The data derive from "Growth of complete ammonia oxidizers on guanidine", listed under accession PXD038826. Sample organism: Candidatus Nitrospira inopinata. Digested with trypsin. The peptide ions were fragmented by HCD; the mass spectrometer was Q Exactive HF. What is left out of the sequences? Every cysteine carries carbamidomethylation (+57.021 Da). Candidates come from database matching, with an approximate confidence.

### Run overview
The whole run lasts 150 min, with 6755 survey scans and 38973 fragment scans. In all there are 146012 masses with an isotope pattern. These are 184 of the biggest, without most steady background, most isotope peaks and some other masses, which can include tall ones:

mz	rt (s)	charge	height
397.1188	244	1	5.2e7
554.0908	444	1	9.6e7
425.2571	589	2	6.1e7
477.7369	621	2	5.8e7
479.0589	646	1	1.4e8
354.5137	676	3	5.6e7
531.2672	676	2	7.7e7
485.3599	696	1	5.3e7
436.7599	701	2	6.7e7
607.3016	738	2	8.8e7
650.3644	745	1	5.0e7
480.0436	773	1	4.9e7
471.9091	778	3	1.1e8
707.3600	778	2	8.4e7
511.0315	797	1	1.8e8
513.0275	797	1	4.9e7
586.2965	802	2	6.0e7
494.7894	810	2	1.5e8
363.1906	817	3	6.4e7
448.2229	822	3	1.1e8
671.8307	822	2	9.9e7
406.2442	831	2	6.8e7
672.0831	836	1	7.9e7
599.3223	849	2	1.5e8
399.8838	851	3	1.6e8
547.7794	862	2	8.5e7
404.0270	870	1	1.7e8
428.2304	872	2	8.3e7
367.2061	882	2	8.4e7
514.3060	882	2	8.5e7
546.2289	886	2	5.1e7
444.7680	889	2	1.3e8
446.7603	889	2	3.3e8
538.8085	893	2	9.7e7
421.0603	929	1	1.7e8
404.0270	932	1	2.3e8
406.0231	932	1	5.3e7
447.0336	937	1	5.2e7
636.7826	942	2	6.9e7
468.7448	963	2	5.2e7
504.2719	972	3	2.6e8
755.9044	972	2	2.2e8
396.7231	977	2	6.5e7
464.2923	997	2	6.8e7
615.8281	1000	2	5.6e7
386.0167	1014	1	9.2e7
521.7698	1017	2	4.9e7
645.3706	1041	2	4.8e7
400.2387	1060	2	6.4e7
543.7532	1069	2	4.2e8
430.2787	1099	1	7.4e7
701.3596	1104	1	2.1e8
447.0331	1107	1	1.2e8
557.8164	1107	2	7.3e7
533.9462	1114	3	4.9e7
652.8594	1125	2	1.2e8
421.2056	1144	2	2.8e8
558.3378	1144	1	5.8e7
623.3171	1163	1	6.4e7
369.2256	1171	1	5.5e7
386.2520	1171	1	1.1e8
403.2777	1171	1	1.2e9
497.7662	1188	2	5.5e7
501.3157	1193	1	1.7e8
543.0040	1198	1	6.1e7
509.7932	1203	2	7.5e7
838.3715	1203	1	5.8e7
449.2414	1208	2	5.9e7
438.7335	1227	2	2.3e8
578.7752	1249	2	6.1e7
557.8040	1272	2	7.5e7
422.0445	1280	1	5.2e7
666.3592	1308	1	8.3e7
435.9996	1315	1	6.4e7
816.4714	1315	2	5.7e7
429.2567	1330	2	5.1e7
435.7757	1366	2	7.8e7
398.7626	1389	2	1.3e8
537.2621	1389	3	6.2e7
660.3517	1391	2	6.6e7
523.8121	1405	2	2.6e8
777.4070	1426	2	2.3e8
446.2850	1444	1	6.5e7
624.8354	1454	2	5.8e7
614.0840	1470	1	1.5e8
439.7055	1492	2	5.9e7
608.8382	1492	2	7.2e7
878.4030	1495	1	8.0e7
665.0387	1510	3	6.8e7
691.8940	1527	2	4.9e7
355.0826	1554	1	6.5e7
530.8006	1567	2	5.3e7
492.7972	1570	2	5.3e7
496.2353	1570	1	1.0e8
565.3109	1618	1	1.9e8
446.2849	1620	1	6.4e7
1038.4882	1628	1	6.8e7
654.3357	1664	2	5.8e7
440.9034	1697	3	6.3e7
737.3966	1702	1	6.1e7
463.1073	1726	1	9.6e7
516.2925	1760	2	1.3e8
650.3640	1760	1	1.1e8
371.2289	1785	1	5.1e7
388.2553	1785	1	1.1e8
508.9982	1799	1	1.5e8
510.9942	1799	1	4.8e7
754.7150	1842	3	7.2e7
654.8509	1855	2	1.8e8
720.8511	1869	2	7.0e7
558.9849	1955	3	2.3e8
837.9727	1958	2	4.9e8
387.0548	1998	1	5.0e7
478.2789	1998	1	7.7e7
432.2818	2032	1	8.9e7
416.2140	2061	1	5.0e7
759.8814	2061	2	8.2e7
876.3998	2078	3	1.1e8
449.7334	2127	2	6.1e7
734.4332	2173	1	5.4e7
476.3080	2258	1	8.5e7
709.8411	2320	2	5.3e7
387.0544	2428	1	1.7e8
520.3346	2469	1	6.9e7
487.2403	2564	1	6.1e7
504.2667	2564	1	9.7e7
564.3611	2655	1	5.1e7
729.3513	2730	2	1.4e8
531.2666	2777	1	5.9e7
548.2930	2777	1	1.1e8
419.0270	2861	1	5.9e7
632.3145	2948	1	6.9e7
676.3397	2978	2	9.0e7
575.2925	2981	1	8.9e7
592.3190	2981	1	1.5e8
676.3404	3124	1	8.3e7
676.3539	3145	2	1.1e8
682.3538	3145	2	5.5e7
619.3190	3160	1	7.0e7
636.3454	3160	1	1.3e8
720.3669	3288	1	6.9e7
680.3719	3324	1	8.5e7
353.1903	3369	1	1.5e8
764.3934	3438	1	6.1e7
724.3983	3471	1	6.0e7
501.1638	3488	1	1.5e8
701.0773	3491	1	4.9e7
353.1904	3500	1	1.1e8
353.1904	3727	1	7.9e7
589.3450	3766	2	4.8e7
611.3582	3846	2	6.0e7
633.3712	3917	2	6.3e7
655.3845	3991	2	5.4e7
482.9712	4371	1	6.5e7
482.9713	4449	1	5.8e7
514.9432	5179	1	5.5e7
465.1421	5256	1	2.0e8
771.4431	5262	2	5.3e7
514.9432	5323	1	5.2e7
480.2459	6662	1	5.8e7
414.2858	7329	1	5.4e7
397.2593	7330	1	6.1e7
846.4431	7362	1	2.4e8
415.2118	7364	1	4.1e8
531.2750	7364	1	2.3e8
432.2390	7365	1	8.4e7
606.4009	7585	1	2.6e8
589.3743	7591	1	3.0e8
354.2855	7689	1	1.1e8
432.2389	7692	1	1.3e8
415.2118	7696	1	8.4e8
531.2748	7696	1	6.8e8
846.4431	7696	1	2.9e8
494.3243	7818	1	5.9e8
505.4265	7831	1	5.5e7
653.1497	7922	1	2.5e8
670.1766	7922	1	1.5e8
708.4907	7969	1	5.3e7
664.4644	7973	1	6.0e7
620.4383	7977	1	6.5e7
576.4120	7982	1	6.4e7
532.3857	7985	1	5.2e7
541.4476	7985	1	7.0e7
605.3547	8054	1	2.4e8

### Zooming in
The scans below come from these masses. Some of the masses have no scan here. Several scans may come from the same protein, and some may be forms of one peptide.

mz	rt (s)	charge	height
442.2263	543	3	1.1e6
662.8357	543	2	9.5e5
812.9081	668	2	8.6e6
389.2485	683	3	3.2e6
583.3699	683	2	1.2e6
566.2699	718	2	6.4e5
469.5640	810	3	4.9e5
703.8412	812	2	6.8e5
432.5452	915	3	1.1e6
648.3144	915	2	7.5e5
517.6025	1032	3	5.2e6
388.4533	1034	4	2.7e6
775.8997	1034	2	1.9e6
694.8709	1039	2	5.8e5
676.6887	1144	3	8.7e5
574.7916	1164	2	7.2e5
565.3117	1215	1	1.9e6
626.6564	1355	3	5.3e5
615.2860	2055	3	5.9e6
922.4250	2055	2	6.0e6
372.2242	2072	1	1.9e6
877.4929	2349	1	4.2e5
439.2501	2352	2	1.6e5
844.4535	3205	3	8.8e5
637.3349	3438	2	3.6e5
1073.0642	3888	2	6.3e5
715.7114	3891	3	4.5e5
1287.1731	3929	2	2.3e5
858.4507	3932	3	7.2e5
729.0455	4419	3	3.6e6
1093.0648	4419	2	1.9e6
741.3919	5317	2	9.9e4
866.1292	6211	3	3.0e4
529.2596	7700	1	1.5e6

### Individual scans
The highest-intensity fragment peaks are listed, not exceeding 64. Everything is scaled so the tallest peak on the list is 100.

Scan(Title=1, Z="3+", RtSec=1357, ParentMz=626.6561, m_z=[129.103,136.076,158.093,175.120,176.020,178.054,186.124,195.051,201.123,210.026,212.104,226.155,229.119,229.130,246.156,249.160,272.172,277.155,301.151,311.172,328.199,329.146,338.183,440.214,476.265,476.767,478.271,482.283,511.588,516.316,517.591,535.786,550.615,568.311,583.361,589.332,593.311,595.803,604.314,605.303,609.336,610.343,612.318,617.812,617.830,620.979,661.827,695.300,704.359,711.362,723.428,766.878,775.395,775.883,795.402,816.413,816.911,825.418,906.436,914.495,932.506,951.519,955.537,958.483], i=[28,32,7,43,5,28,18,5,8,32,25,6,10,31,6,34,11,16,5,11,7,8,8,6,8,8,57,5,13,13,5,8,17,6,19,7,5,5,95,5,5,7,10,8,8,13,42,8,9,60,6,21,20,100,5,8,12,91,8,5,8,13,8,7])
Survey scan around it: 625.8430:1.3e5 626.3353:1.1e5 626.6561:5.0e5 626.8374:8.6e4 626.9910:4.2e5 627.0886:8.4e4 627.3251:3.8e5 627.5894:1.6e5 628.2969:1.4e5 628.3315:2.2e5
Ion assignments:
  175.120 y1 +R
  516.316 y4 +LVE
  955.537 y8
  478.271 y8^2
  535.786 y9^2 +D
  604.314 y10^2 +H
  661.827 y11^2 +D
  711.362 y12^2 +V
  775.883 y13^2 +E
  517.591 y13^3
  825.418 y14^2 +V
  550.615 y14^3
  229.130 b2 +GK[+43.0058]
  328.199 b3 +V
  158.093 y1-NH3
  595.803 y10-NH3^2
  766.878 y13-H2O^2
  816.413 y14-H2O^2
  816.911 y14-NH3^2
  212.104 b2-NH3
  311.172 b3-NH3
  440.214 b4-NH3
  620.979 precursor-NH3^3
  201.123 internal-VE-CO
  229.119 internal-VE
Call: GK[+43.0058]VEVDHDAPRDLVER
Assignment confidence: 0.70
Runners-up: [+43.0058]-GKVEVDHDAPRDLVER 0.20
The fragments leave the site open.
Source protein: Leucine--tRNA ligase (leuS, A0A0S4KVH2, Candidatus Nitrospira)

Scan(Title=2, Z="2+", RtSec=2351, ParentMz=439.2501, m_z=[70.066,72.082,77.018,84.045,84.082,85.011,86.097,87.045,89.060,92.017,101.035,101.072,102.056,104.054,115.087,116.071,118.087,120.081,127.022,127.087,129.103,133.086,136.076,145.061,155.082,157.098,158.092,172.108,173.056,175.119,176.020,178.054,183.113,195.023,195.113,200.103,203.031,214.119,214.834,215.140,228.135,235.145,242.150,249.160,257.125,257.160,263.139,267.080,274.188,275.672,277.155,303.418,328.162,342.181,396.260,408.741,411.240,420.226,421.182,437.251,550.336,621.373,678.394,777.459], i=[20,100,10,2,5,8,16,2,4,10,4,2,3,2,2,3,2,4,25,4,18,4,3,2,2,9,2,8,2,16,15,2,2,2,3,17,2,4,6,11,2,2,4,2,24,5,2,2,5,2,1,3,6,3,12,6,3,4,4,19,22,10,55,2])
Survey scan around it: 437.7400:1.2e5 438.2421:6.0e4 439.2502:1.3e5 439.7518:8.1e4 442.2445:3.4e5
Ion assignments:
  175.119 y1 +R
  274.188 y2 +V
  437.251 y3 +Y
  550.336 y4 +L
  275.672 y4^2
  621.373 y5 +A
  678.394 y6 +G
  777.459 y7 +V
  101.035 b1 +[+43.0058]-G
  200.103 b2 +V
  257.125 b3 +G
  328.162 b4 +A
  158.092 y1-NH3
  257.160 y2-NH3
  420.226 y3-NH3
  172.108 a2
  129.103 internal-VG-CO
  157.098 internal-VG
  228.135 internal-VGA
  235.145 internal-YV-CO
  242.150 internal-GAL
  249.160 internal-LY-CO
  263.139 internal-YV
  277.155 internal-LY
  72.082 imm. V
  86.097 imm. L/I
  136.076 imm. Y
Call: [+43.0058]-GVGALYVR
Assignment confidence: 0.90
Source protein: Cysteine desulfurase IscS (iscS, A0A0S4KQP1, Candidatus Nitrospira)

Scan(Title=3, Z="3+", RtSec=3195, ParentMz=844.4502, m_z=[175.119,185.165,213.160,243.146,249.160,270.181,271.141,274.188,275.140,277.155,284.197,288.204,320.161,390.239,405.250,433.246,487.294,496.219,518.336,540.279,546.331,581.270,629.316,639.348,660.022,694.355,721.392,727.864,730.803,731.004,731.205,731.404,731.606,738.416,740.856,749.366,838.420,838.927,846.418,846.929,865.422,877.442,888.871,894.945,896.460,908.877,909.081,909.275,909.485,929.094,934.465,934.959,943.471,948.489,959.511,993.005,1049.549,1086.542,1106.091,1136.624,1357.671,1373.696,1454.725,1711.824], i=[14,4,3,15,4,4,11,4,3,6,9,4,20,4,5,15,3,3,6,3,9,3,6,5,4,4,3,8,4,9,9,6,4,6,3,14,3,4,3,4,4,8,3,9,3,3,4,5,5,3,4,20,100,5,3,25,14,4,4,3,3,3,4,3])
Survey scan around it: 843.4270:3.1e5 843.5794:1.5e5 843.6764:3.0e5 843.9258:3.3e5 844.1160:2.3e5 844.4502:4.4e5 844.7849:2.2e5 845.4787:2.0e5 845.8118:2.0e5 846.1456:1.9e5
Ion assignments:
  175.119 y1 +R
  846.418 y13^2
  894.945 y14^2 +P
  943.471 y15^2 +P
  993.005 y16^2 +V
  1049.549 y17^2 +L
  1106.091 y18^2 +L
  320.161 b3 +GVY
  433.246 b4 +L
  546.331 b5 +L
  934.465 y15-H2O^2
  934.959 y15-NH3^2
  405.250 a4
  518.336 a5
  185.165 internal-LV-CO
  213.160 internal-LV
  249.160 internal-YL-CO
  271.141 internal-AQA
  277.155 internal-YL
  390.239 internal-YLL
Call: GVYLLVPPNYQAQAWLEEQRR via the M+1 peak
Assignment confidence: 0.90
Source protein: NmrA-like domain-containing protein (NITINOP_0176, A0A0S4KPC9, Candidatus Nitrospira)

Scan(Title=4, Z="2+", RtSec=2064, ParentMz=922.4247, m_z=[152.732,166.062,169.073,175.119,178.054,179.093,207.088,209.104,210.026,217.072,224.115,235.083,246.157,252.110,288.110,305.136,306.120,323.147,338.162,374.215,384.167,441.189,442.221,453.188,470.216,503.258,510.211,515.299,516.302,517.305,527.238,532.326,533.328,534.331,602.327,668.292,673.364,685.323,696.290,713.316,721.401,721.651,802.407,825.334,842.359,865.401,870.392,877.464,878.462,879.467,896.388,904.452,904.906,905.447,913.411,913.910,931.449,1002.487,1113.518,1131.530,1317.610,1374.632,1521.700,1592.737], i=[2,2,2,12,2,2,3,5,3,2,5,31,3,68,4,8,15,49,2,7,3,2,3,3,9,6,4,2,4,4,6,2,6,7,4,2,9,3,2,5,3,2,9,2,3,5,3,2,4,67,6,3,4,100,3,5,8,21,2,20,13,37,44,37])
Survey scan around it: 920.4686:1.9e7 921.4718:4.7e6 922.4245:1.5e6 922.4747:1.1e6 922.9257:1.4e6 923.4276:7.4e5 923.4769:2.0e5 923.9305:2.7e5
Ion assignments:
  175.119 y1 +R
  246.157 y2 +A
  374.215 y3 +Q
  503.258 y4 +E
  602.327 y5 +V
  673.364 y6 +A
  802.407 y7 +E
  931.449 y8 +E
  1002.487 y9 +A
  1131.530 y10 +E
  1317.610 y11 +W
  1374.632 y12 +G
  1521.700 y13 +F
  1592.737 y14 +A
  865.401 y15^2 +H
  252.110 b2 +NH
  323.147 b3 +A
  470.216 b4 +F
  527.238 b5 +G
  713.316 b6 +W
  842.359 b7 +E
  1113.518 y10-H2O
  235.083 b2-NH3
  305.136 b3-H2O
  306.120 b3-NH3
  453.188 b4-NH3
  510.211 b5-NH3
  696.290 b6-NH3
  825.334 b7-NH3
  224.115 a2
  442.221 a4
  685.323 a6
  913.910 precursor-NH3^2
  209.104 internal-HA
Call: NHAFGWEAEEAVEQAR
Assignment confidence: 0.99
Source protein: Cysteine desulfurase IscS (iscS, A0A0S4KQP1, Candidatus Nitrospira)

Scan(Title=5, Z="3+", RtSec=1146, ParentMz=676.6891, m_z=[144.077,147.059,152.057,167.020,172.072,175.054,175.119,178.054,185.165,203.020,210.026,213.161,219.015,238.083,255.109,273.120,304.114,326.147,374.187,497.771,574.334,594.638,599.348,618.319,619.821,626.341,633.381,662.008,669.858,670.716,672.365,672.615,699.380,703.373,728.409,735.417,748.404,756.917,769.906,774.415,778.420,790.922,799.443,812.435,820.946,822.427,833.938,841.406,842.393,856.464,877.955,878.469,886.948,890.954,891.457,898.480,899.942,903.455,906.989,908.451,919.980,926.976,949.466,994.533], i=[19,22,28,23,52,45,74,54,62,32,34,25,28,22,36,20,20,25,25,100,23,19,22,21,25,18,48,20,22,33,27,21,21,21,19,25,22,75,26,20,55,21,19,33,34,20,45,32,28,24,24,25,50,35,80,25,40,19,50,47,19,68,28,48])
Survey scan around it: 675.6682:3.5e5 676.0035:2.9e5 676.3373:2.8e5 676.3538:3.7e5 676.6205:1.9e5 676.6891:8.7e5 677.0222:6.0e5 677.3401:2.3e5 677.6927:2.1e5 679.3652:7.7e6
Ion assignments:
  175.119 y1 +R
  574.334 y5
  703.373 y6 +E
  774.415 y7 +A
  903.455 y8 +E
  908.451 y15^2
  213.161 b2 +IV
  899.942 y15-NH3^2
  949.466 y16-NH3^2
  185.165 a2
Call: IVEAERQK[+43.0058]QEAEIAQSR
Assignment confidence: 0.15
Runners-up: [+43.0058]-IVEAERQKQEAEIAQSR 0.10; other 0.75
The fragments leave the site open.
Source protein: Peptide chain release factor 1 (prfA, A0A0S4KP23, Candidatus Nitrospira), if the peptide is right

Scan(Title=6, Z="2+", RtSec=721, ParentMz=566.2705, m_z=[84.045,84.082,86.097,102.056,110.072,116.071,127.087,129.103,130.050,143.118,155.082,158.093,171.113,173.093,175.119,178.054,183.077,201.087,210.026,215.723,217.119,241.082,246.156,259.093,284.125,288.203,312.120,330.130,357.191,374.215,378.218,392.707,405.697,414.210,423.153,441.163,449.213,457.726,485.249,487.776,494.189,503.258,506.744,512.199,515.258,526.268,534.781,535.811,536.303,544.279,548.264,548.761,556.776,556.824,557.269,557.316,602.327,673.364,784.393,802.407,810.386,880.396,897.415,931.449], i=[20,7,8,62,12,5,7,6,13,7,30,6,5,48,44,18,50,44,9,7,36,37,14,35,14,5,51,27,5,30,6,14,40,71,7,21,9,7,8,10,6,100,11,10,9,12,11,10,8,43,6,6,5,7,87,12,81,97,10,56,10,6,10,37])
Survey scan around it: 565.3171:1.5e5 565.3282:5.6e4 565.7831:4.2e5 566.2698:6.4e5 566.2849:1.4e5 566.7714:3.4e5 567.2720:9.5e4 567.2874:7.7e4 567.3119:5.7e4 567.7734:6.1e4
Compared with scan 4, this peptide measures about 712.31 Da lighter. Shared peaks include that scan's y1, y2, y3, y4, y5, y6, y7 and y8.
Ion assignments:
  175.119 y1 +R
  246.156 y2 +A
  374.215 y3 +Q
  503.258 y4 +E
  602.327 y5 +V
  673.364 y6 +A
  802.407 y7 +E
  931.449 y8 +E
  201.087 b2 +EA
  330.130 b3 +E
  158.093 y1-NH3
  357.191 y3-NH3
  485.249 y4-H2O
  784.393 y7-H2O
  183.077 b2-H2O
  312.120 b3-H2O
  441.163 b4-H2O
  512.199 b5-H2O
  102.056 a1
  173.093 a2
  143.118 internal-AV-CO
  171.113 internal-AV
  241.082 internal-EE-H2O
  259.093 internal-EE
  84.045 imm. E-H2O
Call: EAEEAVEQAR
Assignment confidence: 0.99
Source protein: Cysteine desulfurase IscS (iscS, A0A0S4KQP1, Candidatus Nitrospira)

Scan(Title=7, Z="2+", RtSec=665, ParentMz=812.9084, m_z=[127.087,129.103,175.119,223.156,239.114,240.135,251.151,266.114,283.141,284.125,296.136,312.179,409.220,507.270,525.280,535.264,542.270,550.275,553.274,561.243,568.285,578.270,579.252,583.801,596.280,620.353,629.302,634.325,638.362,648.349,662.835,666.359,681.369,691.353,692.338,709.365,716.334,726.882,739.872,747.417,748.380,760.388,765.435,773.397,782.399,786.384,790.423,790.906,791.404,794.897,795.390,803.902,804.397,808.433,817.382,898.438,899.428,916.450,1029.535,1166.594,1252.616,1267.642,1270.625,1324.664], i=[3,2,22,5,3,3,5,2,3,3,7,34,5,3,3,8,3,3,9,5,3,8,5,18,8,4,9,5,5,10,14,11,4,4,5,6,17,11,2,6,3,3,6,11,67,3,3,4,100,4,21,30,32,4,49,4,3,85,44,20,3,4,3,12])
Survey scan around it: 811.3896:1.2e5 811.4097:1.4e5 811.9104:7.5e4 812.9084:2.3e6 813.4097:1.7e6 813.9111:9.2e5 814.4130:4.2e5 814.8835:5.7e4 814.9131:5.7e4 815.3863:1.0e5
Ion assignments:
  175.119 y1 +R
  312.179 y2 +H
  542.270 y4 +TE
  629.302 y5 +S
  716.334 y6 +S
  817.382 y7 +T
  916.450 y8 +V
  1029.535 y9 +I
  1166.594 y10 +H
  583.801 y10^2
  1267.642 y11 +T
  634.325 y11^2
  1324.664 y12 +G
  662.835 y12^2
  748.380 y13^2 +K[+43.0058]
  596.280 b5
  709.365 b6 +I
  808.433 b7 +V
  898.438 y8-H2O
  899.428 y8-NH3
  739.872 y13-NH3^2
  283.141 b2-H2O
  284.125 b2-NH3
  578.270 b5-H2O
  579.252 b5-NH3
  691.353 b6-H2O
  692.338 b6-NH3
  790.423 b7-H2O
  791.404 b7-NH3
  568.285 a5
  681.369 a6
  803.902 precursor-H2O^2
  804.397 precursor-NH3^2
  223.156 internal-HI-CO
  239.114 internal-TH
  251.151 internal-HI
  296.136 internal-GTH
  409.220 internal-GTHI
Call: EK[+43.0058]GTHIVTSSTEHR
Assignment confidence: 0.70
Runners-up: [+43.0058]-EKGTHIVTSSTEHR 0.15
The fragments leave the site open.
Source protein: Cysteine desulfurase IscS (iscS, A0A0S4KQP1, Candidatus Nitrospira)

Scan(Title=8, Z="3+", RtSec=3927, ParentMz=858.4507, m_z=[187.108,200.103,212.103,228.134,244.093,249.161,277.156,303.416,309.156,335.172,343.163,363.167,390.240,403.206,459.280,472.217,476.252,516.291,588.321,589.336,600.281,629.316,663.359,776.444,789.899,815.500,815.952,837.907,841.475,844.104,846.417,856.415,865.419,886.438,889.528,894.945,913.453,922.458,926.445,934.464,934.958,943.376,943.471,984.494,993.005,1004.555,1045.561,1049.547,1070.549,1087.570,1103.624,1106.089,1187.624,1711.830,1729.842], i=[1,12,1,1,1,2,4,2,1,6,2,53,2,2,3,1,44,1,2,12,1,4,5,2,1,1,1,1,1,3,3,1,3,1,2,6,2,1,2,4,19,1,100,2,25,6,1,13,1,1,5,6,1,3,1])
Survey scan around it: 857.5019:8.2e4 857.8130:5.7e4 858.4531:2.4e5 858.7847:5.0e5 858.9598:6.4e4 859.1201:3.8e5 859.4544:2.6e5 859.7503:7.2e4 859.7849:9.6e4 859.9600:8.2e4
Ion assignments:
  459.280 y3 +QRR
  588.321 y4 +E
  1087.570 y8
  846.417 y13^2
  894.945 y14^2 +P
  943.471 y15^2 +P
  993.005 y16^2 +V
  1049.547 y17^2 +L
  1106.089 y18^2 +L
  1187.624 y19^2 +Y
  200.103 b2 +[+43.0058]-GV
  363.167 b3 +Y
  476.252 b4 +L
  589.336 b5 +L
  1070.549 y8-NH3
  837.907 y13-NH3^2
  886.438 y14-NH3^2
  934.464 y15-H2O^2
  934.958 y15-NH3^2
  984.494 y16-NH3^2
  335.172 a3
  212.103 internal-PN
  249.161 internal-YL-CO
  277.156 internal-YL
  309.156 internal-PPN
  390.240 internal-YLL
  472.217 internal-PPNY
  600.281 internal-PPNYQ
Call: [+43.0058]-GVYLLVPPNYQAQAWLEEQRR
Assignment confidence: 0.90
Source protein: NmrA-like domain-containing protein (NITINOP_0176, A0A0S4KPC9, Candidatus Nitrospira)

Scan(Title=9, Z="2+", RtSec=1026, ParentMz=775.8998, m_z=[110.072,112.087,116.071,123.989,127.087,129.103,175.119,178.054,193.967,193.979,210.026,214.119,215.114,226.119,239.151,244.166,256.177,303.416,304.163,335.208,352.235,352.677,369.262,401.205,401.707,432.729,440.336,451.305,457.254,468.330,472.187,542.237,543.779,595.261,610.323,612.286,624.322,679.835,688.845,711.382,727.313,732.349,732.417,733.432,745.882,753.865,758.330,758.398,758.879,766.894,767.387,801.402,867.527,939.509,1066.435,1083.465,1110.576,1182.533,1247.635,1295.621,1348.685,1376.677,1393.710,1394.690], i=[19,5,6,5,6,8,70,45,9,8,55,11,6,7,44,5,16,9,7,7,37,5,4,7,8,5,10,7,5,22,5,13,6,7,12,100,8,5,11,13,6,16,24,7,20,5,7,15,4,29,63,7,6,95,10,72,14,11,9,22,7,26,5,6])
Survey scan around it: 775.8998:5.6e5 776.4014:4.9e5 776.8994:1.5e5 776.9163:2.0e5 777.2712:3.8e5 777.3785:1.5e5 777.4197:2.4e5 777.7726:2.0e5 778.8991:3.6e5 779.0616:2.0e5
Ion assignments:
  175.119 y1 +R
  304.163 y2 +E
  612.286 y6
  727.313 y7 +D
  1083.465 y10 +PQM
  542.237 y10^2
  1182.533 y11 +V
  1295.621 y12 +L
  256.177 b2 +VR
  369.262 b3 +L
  468.330 b4 +V
  939.509 b8
  1110.576 b11 +GGG
  1247.635 b12 +H
  624.322 b12^2
  1376.677 b13 +E
  688.845 b13^2
  595.261 y6-NH3
  1066.435 y10-NH3
  239.151 b2-NH3
  352.235 b3-NH3
  451.305 b4-NH3
  679.835 b13-H2O^2
  440.336 a4
  1348.685 a13
  766.894 precursor-H2O^2
  767.387 precursor-NH3^2
  226.119 internal-PQ
  472.187 internal-PQMD
  110.072 imm. H
  112.087 imm. R-NH3
Call: VRLVPQMDGGGHER
Assignment confidence: 0.99
Source protein: Cysteine desulfurase IscS (iscS, A0A0S4KQP1, Candidatus Nitrospira)

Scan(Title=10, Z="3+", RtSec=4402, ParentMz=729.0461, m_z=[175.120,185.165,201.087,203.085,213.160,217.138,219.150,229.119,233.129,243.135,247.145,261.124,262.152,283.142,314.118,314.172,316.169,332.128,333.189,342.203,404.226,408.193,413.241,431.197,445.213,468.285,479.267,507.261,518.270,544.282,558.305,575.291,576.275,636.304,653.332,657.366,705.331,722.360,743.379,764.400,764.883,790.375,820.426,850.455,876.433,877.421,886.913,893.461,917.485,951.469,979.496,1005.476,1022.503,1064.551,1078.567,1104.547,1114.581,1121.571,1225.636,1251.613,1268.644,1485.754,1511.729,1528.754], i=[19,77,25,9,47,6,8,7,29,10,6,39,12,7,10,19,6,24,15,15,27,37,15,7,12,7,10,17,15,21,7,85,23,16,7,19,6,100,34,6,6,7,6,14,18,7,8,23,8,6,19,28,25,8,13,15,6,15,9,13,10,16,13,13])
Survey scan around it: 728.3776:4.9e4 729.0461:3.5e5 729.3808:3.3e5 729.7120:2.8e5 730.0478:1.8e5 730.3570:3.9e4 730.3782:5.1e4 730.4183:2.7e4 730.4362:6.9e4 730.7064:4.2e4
Ion assignments:
  175.120 y1 +R
  262.152 y2 +S
  333.189 y3 +A
  404.226 y4 +A
  518.270 y5 +N
  575.291 y6 +G
  722.360 y7 +F
  893.461 y8 +K[+43.0058]
  1022.503 y9 +E
  1121.571 y10 +V
  1268.644 y11 +F
  1528.754 y13 +PY
  764.883 y13^2
  213.160 b2 +VL
  342.203 b3 +E
  413.241 b4 +A
  544.282 b5 +M
  657.366 b6 +L
  917.485 b8 +PY
  1064.551 b9 +F
  705.331 y7-NH3
  876.433 y8-NH3
  1005.476 y9-NH3
  1104.547 y10-NH3
  1251.613 y11-NH3
  1511.729 y13-NH3
  185.165 a2
  201.087 internal-EA
  203.085 internal-AM
  219.150 internal-FV-CO
  229.119 internal-VE
  233.129 internal-PY-CO
  243.135 internal-LE
  247.145 internal-FV
  261.124 internal-PY
  314.118 internal-EAM-H2O
  314.172 internal-LEA
  316.169 internal-AML
  332.128 internal-EAM
  408.193 internal-PYF
  445.213 internal-LEAM
  507.261 internal-PYFV
  636.304 internal-PYFVE
Call: VLEAMLPYFVEK[+43.0058]FGNAASR
Assignment confidence: 0.90
Source protein: Cysteine desulfurase IscS (iscS, A0A0S4KQP1, Candidatus Nitrospira)

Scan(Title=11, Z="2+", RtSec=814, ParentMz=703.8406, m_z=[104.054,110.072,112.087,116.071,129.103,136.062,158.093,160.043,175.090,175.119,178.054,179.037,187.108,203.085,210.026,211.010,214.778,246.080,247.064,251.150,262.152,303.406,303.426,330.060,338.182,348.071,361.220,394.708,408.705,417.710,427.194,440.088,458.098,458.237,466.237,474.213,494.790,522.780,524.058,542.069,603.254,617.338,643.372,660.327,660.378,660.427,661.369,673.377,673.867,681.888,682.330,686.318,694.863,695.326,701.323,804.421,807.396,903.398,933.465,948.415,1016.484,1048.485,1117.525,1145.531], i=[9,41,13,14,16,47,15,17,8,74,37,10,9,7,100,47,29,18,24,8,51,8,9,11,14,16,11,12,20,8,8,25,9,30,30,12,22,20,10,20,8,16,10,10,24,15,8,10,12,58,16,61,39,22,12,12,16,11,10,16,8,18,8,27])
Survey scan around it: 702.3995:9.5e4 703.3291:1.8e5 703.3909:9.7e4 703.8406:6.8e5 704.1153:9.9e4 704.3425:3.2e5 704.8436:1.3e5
Ion assignments:
  175.119 y1 +R
  262.152 y2 +S
  804.421 y7
  933.465 y8 +E
  1048.485 y9 +D
  203.085 b2 +MA
  474.213 b4 +RD
  603.254 b5 +E
  903.398 b8 +TAQ
  1016.484 b9 +L
  1145.531 b10 +E
  158.093 y1-NH3
  175.090 a2
  1117.525 a10
  695.326 precursor-NH3^2
  104.054 imm. M
  112.087 imm. R-NH3
Call: MARDETAQLESR
Assignment confidence: 0.99
Source protein: Peptide chain release factor 1 (prfA, A0A0S4KP23, Candidatus Nitrospira)

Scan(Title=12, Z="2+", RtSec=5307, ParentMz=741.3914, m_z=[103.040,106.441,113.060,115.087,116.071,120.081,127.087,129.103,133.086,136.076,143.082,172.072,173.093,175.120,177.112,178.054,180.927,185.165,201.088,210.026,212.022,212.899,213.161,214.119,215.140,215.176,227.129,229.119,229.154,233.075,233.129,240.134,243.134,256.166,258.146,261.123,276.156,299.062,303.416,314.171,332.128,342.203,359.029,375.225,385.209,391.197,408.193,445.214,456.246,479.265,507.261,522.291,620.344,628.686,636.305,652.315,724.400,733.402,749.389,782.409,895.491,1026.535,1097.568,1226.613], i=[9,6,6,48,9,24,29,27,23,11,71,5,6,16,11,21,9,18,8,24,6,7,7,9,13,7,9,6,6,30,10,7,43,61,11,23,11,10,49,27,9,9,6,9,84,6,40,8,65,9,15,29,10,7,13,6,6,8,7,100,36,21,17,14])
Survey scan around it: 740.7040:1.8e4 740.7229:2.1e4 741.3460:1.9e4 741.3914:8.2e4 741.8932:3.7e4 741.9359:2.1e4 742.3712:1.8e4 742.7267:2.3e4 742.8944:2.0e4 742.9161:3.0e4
Ion assignments:
  276.156 y2 +EK
  375.225 y3 +V
  522.291 y4 +F
  782.409 y6 +PY
  895.491 y7 +L
  1026.535 y8 +M
  1097.568 y9 +A
  1226.613 y10 +E
  143.082 b1 +[+43.0058]-V
  256.166 b2 +L
  385.209 b3 +E
  456.246 b4 +A
  129.103 y1-H2O
  258.146 y2-H2O
  115.087 a1
  173.093 internal-EA-CO
  201.088 internal-EA
  215.140 internal-LE-CO
  229.119 internal-VE
  233.129 internal-PY-CO
  243.134 internal-LE
  261.123 internal-PY
  314.171 internal-LEA
  332.128 internal-EAM
  408.193 internal-PYF
  445.214 internal-LEAM
  507.261 internal-PYFV
  636.305 internal-PYFVE
  120.081 imm. F
  136.076 imm. Y
Call: [+43.0058]-VLEAMLPYFVEK
Assignment confidence: 0.90
Source protein: Cysteine desulfurase IscS (iscS, A0A0S4KQP1, Candidatus Nitrospira)

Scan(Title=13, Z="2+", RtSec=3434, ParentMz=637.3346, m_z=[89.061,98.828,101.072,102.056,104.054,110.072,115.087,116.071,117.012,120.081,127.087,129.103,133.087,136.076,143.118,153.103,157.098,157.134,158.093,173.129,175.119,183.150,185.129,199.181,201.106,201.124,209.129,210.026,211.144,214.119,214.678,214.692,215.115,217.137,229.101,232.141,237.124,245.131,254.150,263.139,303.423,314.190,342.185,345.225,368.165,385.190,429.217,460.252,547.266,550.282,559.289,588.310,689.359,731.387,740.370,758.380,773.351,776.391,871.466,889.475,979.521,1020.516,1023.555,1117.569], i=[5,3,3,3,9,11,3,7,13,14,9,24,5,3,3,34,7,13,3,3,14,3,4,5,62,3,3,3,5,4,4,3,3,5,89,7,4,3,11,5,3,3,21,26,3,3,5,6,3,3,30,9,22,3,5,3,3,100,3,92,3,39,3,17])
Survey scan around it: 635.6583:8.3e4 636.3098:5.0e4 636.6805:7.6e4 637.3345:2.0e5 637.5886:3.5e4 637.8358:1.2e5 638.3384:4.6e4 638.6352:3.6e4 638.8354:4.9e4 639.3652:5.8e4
Ion assignments:
  175.119 y1 +R
  232.141 y2 +G
  345.225 y3 +I
  460.252 y4 +D
  588.310 y5 +Q
  689.359 y6 +T
  776.391 y7 +S
  889.475 y8 +I
  1020.516 y9 +M
  1117.569 y10 +P
  559.289 y10^2
  157.098 b1 +[+43.0058]-I
  254.150 b2 +P
  385.190 b3 +M
  158.093 y1-NH3
  215.115 y2-NH3
  758.380 y7-H2O
  871.466 y8-H2O
  550.282 y10-H2O^2
  129.103 a1
  173.129 internal-IS-CO
  201.106 internal-PM-CO
  201.124 internal-IS
  217.137 internal-MI-CO
  229.101 internal-PM
  245.131 internal-MI
  342.185 internal-PMI
  429.217 internal-PMIS
  101.072 imm. Q
  104.054 imm. M
Call: [+43.0058]-IPMISTQDIGR
Assignment confidence: 0.75
Runners-up: other 0.25
Source protein: NmrA-like domain-containing protein (NITINOP_0176, A0A0S4KPC9, Candidatus Nitrospira), if the peptide is right

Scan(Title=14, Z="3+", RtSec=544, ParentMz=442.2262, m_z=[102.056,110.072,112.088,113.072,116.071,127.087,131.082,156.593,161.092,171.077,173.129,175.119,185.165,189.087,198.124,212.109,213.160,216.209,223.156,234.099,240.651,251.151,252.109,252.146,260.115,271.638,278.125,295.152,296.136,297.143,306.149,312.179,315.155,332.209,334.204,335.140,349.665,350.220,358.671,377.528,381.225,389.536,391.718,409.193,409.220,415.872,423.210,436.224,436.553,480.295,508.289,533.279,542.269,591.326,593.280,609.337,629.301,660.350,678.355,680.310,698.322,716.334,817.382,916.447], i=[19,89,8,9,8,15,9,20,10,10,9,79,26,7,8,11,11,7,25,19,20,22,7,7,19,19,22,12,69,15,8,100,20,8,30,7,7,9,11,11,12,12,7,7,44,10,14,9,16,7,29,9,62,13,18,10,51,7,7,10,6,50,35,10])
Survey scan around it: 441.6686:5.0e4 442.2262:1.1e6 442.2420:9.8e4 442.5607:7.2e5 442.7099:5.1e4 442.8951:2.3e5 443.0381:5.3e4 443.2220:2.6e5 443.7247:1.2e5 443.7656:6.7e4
Ion assignments:
  175.119 y1 +R
  312.179 y2 +H
  156.593 y2^2
  542.269 y4 +TE
  271.638 y4^2
  629.301 y5 +S
  315.155 y5^2
  716.334 y6 +S
  358.671 y6^2
  817.382 y7 +T
  409.193 y7^2
  916.447 y8 +V
  389.536 y10^3 +HI
  296.136 b3 +GTH
  409.220 b4 +I
  508.289 b5 +V
  609.337 b6 +T
  295.152 y2-NH3
  423.210 y3-H2O
  212.109 y3-H2O^2
  306.149 y5-H2O^2
  698.322 y6-H2O
  349.665 y6-H2O^2
  278.125 b3-H2O
  591.326 b6-H2O
  678.355 b7-H2O
  131.082 a2
  381.225 a4
  480.295 a5
  436.224 precursor-H2O^3
  436.553 precursor-NH3^3
  161.092 internal-TS-CO
  171.077 internal-TS-H2O
  185.165 internal-IV-CO
  189.087 internal-TS
  213.160 internal-IV
  223.156 internal-HI-CO
  251.151 internal-HI
  350.220 internal-HIV
  102.056 imm. E
  110.072 imm. H
  112.088 imm. R-NH3
Call: GTHIVTSSTEHR
Assignment confidence: 0.99
Source protein: Cysteine desulfurase IscS (iscS, A0A0S4KQP1, Candidatus Nitrospira)

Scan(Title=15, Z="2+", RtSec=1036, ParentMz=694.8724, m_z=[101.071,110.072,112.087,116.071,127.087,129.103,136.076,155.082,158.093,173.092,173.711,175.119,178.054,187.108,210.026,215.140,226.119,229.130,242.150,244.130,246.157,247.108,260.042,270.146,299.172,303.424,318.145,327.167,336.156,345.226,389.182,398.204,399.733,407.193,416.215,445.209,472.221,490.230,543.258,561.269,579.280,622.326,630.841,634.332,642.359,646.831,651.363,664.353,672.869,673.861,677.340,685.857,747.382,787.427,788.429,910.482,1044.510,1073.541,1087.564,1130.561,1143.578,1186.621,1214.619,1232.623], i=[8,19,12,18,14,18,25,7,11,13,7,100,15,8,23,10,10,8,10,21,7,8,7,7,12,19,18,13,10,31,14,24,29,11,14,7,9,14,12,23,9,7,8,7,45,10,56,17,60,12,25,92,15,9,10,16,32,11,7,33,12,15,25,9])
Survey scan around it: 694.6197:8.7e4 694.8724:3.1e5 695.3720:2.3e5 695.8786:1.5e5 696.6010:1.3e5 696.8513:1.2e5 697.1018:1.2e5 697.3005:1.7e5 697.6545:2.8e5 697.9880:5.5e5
Ion assignments:
  175.119 y1 +R
  246.157 y2 +A
  345.226 y3 +V
  642.359 y6 +PAE
  399.733 y7^2 +R
  630.841 y11^2
  242.150 b3 +GAI
  299.172 b4 +G
  747.382 b7 +YER
  1044.510 b10 +PAE
  1143.578 b11 +V
  1214.619 b12 +A
  158.093 y1-NH3
  229.130 y2-NH3
  910.482 y8-NH3
  1073.541 y9-NH3
  1130.561 y10-NH3
  622.326 y11-NH3^2
  101.071 a2
  1186.621 a12
  685.857 precursor-H2O^2
  112.087 imm. R-NH3
  136.076 imm. Y
Call: GAIGYERPAEVAR
Assignment confidence: 0.99
Source protein: NmrA-like domain-containing protein (NITINOP_0176, A0A0S4KPC9, Candidatus Nitrospira)

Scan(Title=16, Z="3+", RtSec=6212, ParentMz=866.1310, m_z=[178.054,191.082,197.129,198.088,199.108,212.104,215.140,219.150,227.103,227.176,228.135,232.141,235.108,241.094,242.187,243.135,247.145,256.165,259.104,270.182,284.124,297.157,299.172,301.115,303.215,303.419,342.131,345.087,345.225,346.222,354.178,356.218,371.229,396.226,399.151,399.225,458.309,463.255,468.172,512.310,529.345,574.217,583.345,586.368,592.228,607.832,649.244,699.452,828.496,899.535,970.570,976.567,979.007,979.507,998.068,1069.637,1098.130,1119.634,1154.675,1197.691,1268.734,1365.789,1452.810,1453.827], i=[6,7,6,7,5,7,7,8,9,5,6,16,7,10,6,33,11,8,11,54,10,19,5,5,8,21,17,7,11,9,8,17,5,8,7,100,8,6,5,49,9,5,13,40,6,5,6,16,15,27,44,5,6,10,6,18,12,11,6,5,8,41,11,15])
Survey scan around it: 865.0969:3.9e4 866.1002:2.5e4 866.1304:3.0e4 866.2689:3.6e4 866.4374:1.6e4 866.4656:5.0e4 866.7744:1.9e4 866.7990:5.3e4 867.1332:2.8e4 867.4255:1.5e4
Ion assignments:
  232.141 y2 +GR
  345.225 y3 +L
  458.309 y4 +I
  529.345 y5 +A
  586.368 y6 +G
  699.452 y7 +L
  828.496 y8 +E
  899.535 y9 +A
  970.570 y10 +A
  1069.637 y11 +V
  1197.691 y12 +Q
  1268.734 y13 +A
  1365.789 y14 +P
  1452.810 y15 +S
  979.007 y19^2
  270.182 b2 +[+43.0058]-LL
  399.225 b3 +E
  512.310 b4 +L
  583.345 b5 +A
  242.187 a2
  371.229 a3
  199.108 internal-PE-CO
  215.140 internal-LE-CO
  227.103 internal-PE
  227.176 internal-IL
  228.135 internal-QV
  243.135 internal-LE
  284.124 internal-GPE
  297.157 internal-PAQ
  299.172 internal-AQV
  342.131 internal-PED
  356.218 internal-LEL
  396.226 internal-PAQV
  399.151 internal-GPED
  592.228 internal-PEDYS
  979.507 y19^2 iso1
Call: [+43.0058]-LLELAGPEDYSPAQVAAELGAILGR
Assignment confidence: 0.90
Source protein: NmrA-like domain-containing protein (NITINOP_0176, A0A0S4KPC9, Candidatus Nitrospira)

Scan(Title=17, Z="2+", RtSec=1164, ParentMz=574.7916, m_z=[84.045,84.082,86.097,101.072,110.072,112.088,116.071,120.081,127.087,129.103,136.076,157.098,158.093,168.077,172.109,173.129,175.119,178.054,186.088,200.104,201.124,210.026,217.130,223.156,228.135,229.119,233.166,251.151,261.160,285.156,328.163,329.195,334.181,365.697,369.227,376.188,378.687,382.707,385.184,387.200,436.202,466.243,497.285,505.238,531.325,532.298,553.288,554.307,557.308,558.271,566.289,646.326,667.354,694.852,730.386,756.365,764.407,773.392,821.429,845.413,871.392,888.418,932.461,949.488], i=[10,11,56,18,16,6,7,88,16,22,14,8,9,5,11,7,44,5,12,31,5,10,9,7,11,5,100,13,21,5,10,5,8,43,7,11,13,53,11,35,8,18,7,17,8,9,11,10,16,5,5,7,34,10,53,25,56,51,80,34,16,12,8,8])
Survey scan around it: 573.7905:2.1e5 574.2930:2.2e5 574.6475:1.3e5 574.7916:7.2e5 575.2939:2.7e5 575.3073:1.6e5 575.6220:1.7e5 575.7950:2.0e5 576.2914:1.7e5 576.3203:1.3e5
Ion assignments:
  175.119 y1 +R
  505.238 y4 +NSE
  773.392 y6 +PK[+43.0058]
  387.200 y6^2
  888.418 y7 +D
  261.160 b2 +FI
  376.188 b3 +D
  845.413 b7
  158.093 y1-NH3
  756.365 y6-NH3
  378.687 y6-NH3^2
  871.392 y7-NH3
  436.202 y7-NH3^2
  233.166 a2
  201.124 internal-ID-CO
  229.119 internal-ID
  84.045 imm. E-H2O
  86.097 imm. L/I
  112.088 imm. R-NH3
  120.081 imm. F
Call: FIDPK[+43.0058]NSER
Assignment confidence: 0.90
Source protein: Leucine--tRNA ligase (leuS, A0A0S4KVH2, Candidatus Nitrospira)

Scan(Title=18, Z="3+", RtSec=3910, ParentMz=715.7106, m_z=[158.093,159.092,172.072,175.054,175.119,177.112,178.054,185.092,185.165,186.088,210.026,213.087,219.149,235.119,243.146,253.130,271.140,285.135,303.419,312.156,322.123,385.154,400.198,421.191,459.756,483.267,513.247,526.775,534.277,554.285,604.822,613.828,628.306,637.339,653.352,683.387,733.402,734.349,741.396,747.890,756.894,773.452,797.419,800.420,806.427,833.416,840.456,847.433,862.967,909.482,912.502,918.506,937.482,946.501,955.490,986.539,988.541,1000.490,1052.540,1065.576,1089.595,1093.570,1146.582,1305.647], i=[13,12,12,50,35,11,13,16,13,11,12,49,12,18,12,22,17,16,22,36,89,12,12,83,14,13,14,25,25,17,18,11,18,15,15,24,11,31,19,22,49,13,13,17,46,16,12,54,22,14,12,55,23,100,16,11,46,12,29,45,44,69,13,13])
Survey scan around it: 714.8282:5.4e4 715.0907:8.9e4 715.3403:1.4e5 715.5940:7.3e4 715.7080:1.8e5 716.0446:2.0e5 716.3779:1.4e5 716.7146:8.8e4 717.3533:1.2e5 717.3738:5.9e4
Ion assignments:
  175.119 y1 +R
  773.452 y7
  988.541 y10 +GSA
  1089.595 y11 +T
  613.828 y12^2 +H
  756.894 y16^2
  806.427 y17^2 +V
  862.967 y18^2 +L
  912.502 y19^2 +V
  175.054 b1 +[+43.0058]-M
  322.123 b2 +F
  421.191 b3 +V
  534.277 b4 +L
  158.093 y1-NH3
  604.822 y12-H2O^2
  747.890 y16-H2O^2
  797.419 y17-H2O^2
Call: [+43.0058]-MFVLVGATGHTGSAAAETLLR
Assignment confidence: 0.90
Source protein: NmrA-like domain-containing protein (NITINOP_0176, A0A0S4KPC9, Candidatus Nitrospira)

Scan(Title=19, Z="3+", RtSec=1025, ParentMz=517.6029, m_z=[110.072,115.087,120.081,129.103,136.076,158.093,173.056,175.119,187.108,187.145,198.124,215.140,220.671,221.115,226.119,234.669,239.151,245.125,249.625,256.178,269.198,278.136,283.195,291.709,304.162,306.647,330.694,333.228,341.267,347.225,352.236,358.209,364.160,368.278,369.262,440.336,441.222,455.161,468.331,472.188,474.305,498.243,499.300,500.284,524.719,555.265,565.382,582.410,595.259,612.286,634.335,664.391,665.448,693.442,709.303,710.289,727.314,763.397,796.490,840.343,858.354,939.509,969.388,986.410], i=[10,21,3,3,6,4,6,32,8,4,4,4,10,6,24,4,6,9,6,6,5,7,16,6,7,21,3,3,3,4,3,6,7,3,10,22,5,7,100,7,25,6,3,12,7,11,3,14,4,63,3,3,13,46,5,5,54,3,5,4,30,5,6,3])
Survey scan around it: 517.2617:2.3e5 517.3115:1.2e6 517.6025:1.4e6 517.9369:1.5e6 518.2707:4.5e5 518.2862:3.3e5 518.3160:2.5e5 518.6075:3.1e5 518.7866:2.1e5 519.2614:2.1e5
Same neutral mass as scan 9, in a different charge state and at about the same time. Shared peaks include that scan's b2, b3, b4, b8, y1, y2, y6 and y7.
Ion assignments:
  175.119 y1 +R
  304.162 y2 +E
  441.222 y3 +H
  221.115 y3^2
  498.243 y4 +G
  249.625 y4^2
  555.265 y5 +G
  278.136 y5^2
  612.286 y6 +G
  306.647 y6^2
  727.314 y7 +D
  364.160 y7^2
  858.354 y8 +M
  986.410 y9 +Q
  256.178 b2 +VR
  369.262 b3 +L
  468.331 b4 +V
  234.669 b4^2
  565.382 b5 +P
  283.195 b5^2
  693.442 b6 +Q
  347.225 b6^2
  939.509 b8 +MD
  158.093 y1-NH3
  595.259 y6-NH3
  709.303 y7-H2O
  710.289 y7-NH3
  840.343 y8-H2O
  969.388 y9-NH3
  239.151 b2-NH3
  352.236 b3-NH3
  341.267 a3
  440.336 a4
  665.448 a6
  173.056 internal-DG
  198.124 internal-PQ-CO
  226.119 internal-PQ
  472.188 internal-PQMD
  110.072 imm. H
Call: VRLVPQMDGGGHER
Assignment confidence: 0.99
Source protein: Cysteine desulfurase IscS (iscS, A0A0S4KQP1, Candidatus Nitrospira)

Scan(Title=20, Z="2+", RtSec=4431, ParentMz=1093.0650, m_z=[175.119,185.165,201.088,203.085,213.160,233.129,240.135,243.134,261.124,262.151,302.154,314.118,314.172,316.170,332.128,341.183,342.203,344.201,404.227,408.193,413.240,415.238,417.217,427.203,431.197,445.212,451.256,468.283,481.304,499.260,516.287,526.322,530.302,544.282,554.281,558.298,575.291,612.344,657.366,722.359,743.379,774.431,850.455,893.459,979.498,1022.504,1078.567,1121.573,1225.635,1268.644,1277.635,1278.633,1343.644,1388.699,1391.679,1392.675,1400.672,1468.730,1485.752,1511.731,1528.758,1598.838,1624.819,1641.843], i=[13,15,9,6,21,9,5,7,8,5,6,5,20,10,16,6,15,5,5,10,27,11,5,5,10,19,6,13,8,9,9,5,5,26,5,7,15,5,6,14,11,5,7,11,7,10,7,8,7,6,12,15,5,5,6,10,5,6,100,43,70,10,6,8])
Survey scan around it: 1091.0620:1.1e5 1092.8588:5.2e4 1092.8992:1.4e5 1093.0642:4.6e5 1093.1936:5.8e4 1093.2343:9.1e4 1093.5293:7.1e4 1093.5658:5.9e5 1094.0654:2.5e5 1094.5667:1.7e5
Ion assignments:
  175.119 y1 +R
  262.151 y2 +S
  404.227 y4 +AA
  575.291 y6 +GN
  722.359 y7 +F
  893.459 y8 +K[+43.0058]
  1022.504 y9 +E
  1121.573 y10 +V
  1268.644 y11 +F
  1528.758 y13 +PY
  1641.843 y14 +L
  213.160 b2 +VL
  342.203 b3 +E
  413.240 b4 +A
  544.282 b5 +M
  657.366 b6 +L
  1511.731 y13-NH3
  1624.819 y14-NH3
  185.165 a2
  516.287 a5
  201.088 internal-EA
  203.085 internal-AM
  233.129 internal-PY-CO
  243.134 internal-LE
  261.124 internal-PY
  314.118 internal-EAM-H2O
  314.172 internal-LEA
  316.170 internal-AML
  332.128 internal-EAM
  408.193 internal-PYF
  445.212 internal-LEAM
Call: VLEAMLPYFVEK[+43.0058]FGNAASR
Assignment confidence: 0.45
Runners-up: other 0.55
Source protein: Cysteine desulfurase IscS (iscS, A0A0S4KQP1, Candidatus Nitrospira), if the peptide is right

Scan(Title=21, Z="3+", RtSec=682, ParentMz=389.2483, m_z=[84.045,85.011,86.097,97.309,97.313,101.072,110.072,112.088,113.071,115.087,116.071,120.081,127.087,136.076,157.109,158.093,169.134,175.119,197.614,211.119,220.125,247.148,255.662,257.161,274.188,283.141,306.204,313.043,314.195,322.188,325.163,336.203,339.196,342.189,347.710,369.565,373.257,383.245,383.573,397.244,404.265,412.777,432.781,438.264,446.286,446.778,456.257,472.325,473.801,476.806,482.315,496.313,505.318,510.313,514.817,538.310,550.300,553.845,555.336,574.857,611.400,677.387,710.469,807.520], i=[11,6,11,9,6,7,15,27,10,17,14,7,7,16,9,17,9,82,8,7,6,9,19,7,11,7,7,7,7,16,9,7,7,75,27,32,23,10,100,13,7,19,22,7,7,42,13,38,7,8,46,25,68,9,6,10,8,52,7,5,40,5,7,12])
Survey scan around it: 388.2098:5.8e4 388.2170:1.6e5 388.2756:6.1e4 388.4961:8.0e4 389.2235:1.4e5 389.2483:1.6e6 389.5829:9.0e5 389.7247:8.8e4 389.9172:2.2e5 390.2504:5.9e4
Ion assignments:
  175.119 y1 +R
  274.188 y2 +V
  373.257 y3 +V
  472.325 y4 +V
  412.777 y7^2 +PVR
  476.806 y8^2 +Q
  505.318 y9^2 +G
  342.189 b3 +RGQ
  220.125 b4^2 +P
  538.310 b5 +V
  347.710 b6^2 +R
  397.244 b7^2 +V
  446.778 b8^2 +V
  496.313 b9^2 +V
  157.109 y1-H2O
  158.093 y1-NH3
  257.161 y2-NH3
  611.400 y5-NH3
  306.204 y5-NH3^2
  710.469 y6-NH3
  807.520 y7-NH3
  404.265 y7-NH3^2
  325.163 b3-NH3
  211.119 b4-H2O^2
  677.387 b6-NH3
  339.196 b6-NH3^2
  438.264 b8-NH3^2
  314.195 a3
  510.313 a5
  383.245 precursor-H2O^3
  383.573 precursor-NH3^3
  283.141 internal-GQP
  84.045 imm. Q-NH3
  101.072 imm. Q
  112.088 imm. R-NH3
Call: RGQPVRVVVR
Assignment confidence: 0.99
Source protein: NmrA-like domain-containing protein (NITINOP_0176, A0A0S4KPC9, Candidatus Nitrospira)

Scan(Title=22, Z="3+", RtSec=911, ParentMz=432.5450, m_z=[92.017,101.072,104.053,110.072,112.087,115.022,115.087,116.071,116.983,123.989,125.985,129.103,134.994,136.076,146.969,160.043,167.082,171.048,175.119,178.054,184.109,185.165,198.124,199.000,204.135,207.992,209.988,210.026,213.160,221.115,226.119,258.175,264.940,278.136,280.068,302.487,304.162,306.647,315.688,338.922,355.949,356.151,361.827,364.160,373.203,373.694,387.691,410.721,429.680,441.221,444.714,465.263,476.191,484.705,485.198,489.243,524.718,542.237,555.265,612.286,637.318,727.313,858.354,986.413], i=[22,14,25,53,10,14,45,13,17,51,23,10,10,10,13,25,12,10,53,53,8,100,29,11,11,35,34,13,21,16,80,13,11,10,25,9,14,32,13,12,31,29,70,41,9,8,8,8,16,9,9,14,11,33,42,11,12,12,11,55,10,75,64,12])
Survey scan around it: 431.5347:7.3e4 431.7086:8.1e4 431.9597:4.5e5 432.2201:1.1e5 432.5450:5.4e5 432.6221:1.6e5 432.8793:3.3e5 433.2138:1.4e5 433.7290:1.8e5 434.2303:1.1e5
Relative to scan 9, the neutral mass is about 255.17 Da lighter. Recurring here: that scan's y1, y2, y6, y7 and y10^2. Shifted by that mass: scan 9's b4 to 213.160 (b2 here).
Ion assignments:
  175.119 y1 +R
  304.162 y2 +E
  441.221 y3 +H
  221.115 y3^2
  555.265 y5 +GG
  278.136 y5^2
  612.286 y6 +G
  306.647 y6^2
  727.313 y7 +D
  364.160 y7^2
  858.354 y8 +M
  429.680 y8^2
  986.413 y9 +Q
  542.237 y10^2 +P
  361.827 y10^3
  213.160 b2 +LV
  484.705 y9-H2O^2
  485.198 y9-NH3^2
  185.165 a2
  198.124 internal-PQ-CO
  226.119 internal-PQ
  101.072 imm. Q
  104.053 imm. M
  110.072 imm. H
  112.087 imm. R-NH3
Call: LVPQMDGGGHER
Assignment confidence: 0.99
Source protein: Cysteine desulfurase IscS (iscS, A0A0S4KQP1, Candidatus Nitrospira)

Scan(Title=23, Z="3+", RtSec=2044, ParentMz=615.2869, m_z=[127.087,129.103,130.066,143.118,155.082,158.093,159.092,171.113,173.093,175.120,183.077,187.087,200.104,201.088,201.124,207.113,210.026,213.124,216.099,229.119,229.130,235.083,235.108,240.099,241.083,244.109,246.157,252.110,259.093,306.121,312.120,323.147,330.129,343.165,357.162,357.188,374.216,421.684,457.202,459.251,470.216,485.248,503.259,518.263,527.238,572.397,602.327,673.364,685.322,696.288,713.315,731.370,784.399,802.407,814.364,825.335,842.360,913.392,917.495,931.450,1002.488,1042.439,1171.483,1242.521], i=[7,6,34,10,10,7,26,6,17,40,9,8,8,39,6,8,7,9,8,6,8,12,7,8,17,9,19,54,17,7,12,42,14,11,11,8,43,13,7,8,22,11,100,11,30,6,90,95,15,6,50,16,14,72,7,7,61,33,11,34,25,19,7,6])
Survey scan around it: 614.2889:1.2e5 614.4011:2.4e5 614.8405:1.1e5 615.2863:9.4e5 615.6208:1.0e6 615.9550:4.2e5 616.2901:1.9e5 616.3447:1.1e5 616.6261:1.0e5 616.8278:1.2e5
Same neutral mass as scan 4, in a different charge state and at about the same time. Shared peaks include that scan's y2, y3, y4, y5, y6, y7, y8 and y9.
Ion assignments:
  175.120 y1 +R
  246.157 y2 +A
  374.216 y3 +Q
  503.259 y4 +E
  602.327 y5 +V
  673.364 y6 +A
  802.407 y7 +E
  931.450 y8 +E
  1002.488 y9 +A
  252.110 b2 +NH
  323.147 b3 +A
  470.216 b4 +F
  527.238 b5 +G
  713.315 b6 +W
  357.162 b6^2
  842.360 b7 +E
  421.684 b7^2
  913.392 b8 +A
  457.202 b8^2
  1042.439 b9 +E
  1171.483 b10 +E
  1242.521 b11 +A
  158.093 y1-NH3
  229.130 y2-NH3
  357.188 y3-NH3
  485.248 y4-H2O
  784.399 y7-H2O
  235.083 b2-NH3
  306.121 b3-NH3
  696.288 b6-NH3
  825.335 b7-NH3
  685.322 a6
  814.364 a7
  143.118 internal-AV-CO
  171.113 internal-AV
  173.093 internal-EA-CO
  183.077 internal-EA-H2O
  200.104 internal-QA
  201.088 internal-EA
  201.124 internal-VE-CO
  229.119 internal-VE
  241.083 internal-EE-H2O
  244.109 internal-GW
  259.093 internal-EE
  312.120 internal-EAE-H2O
  330.129 internal-EAE
  159.092 imm. W
Call: NHAFGWEAEEAVEQAR
Assignment confidence: 0.99
Source protein: Cysteine desulfurase IscS (iscS, A0A0S4KQP1, Candidatus Nitrospira)

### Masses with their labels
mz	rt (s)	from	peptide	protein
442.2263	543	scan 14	GTHIVTSSTEHR	iscS
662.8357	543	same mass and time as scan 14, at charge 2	GTHIVTSSTEHR	iscS
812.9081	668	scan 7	EK[+43.0058]GTHIVTSSTEHR (site uncertain)	iscS
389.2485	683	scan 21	RGQPVRVVVR	NmrA-like domain-containing protein (A0A0S4KPC9)
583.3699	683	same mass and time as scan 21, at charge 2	RGQPVRVVVR	NmrA-like domain-containing protein (A0A0S4KPC9)
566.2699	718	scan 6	EAEEAVEQAR	iscS
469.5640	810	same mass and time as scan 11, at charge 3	MARDETAQLESR	prfA
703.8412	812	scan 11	MARDETAQLESR	prfA
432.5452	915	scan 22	LVPQMDGGGHER	iscS
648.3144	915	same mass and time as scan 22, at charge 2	LVPQMDGGGHER	iscS
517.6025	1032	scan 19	VRLVPQMDGGGHER	iscS
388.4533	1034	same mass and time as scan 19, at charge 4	VRLVPQMDGGGHER	iscS
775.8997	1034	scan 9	VRLVPQMDGGGHER	iscS
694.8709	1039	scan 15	GAIGYERPAEVAR	NmrA-like domain-containing protein (A0A0S4KPC9)
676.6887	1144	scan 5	IVEAERQK[+43.0058]QEAEIAQSR (only a guess)	prfA, if the peptide is right
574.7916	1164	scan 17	FIDPK[+43.0058]NSER	leuS
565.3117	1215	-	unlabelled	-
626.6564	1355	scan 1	GK[+43.0058]VEVDHDAPRDLVER (site uncertain)	leuS
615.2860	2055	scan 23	NHAFGWEAEEAVEQAR	iscS
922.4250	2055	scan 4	NHAFGWEAEEAVEQAR	iscS
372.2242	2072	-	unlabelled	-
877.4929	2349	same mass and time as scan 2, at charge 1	[+43.0058]-GVGALYVR	iscS
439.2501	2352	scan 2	[+43.0058]-GVGALYVR	iscS
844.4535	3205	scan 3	GVYLLVPPNYQAQAWLEEQRR via the M+1 peak	NmrA-like domain-containing protein (A0A0S4KPC9)
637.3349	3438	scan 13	[+43.0058]-IPMISTQDIGR (uncertain)	NmrA-like domain-containing protein (A0A0S4KPC9), if the peptide is right
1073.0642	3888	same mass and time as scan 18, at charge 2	[+43.0058]-MFVLVGATGHTGSAAAETLLR	NmrA-like domain-containing protein (A0A0S4KPC9)
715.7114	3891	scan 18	[+43.0058]-MFVLVGATGHTGSAAAETLLR	NmrA-like domain-containing protein (A0A0S4KPC9)
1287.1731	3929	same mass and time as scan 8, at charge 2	[+43.0058]-GVYLLVPPNYQAQAWLEEQRR	NmrA-like domain-containing protein (A0A0S4KPC9)
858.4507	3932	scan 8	[+43.0058]-GVYLLVPPNYQAQAWLEEQRR	NmrA-like domain-containing protein (A0A0S4KPC9)
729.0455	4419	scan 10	VLEAMLPYFVEK[+43.0058]FGNAASR	iscS
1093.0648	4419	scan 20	VLEAMLPYFVEK[+43.0058]FGNAASR (only a guess)	iscS, if the peptide is right
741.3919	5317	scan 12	[+43.0058]-VLEAMLPYFVEK	iscS
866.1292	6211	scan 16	[+43.0058]-LLELAGPEDYSPAQVAAELGAILGR	NmrA-like domain-containing protein (A0A0S4KPC9)
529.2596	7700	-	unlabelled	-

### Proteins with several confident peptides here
- Scans 1 and 17: 2 peptides of Leucine--tRNA ligase (leuS, A0A0S4KVH2, Candidatus Nitrospira). These scans cover residues 512-520 and 766-781 of its 811 residues.
- Scans 2, 4, 6, 7, 9, 10, 12, 14, 19, 22 and 23: 9 peptides of Cysteine desulfurase IscS (iscS, A0A0S4KQP1, Candidatus Nitrospira). These scans cover residues 19-53, 90-103, 211-218 and 224-237 of its 405 residues. Scan 20 may belong here too.
- Scans 3, 8, 15, 16, 18 and 21: 5 peptides of NmrA-like domain-containing protein (NITINOP_0176, A0A0S4KPC9, Candidatus Nitrospira). These scans cover residues 1-31, 66-86, 197-221 and 260-272 of its 285 residues. Scan 13 may belong here too.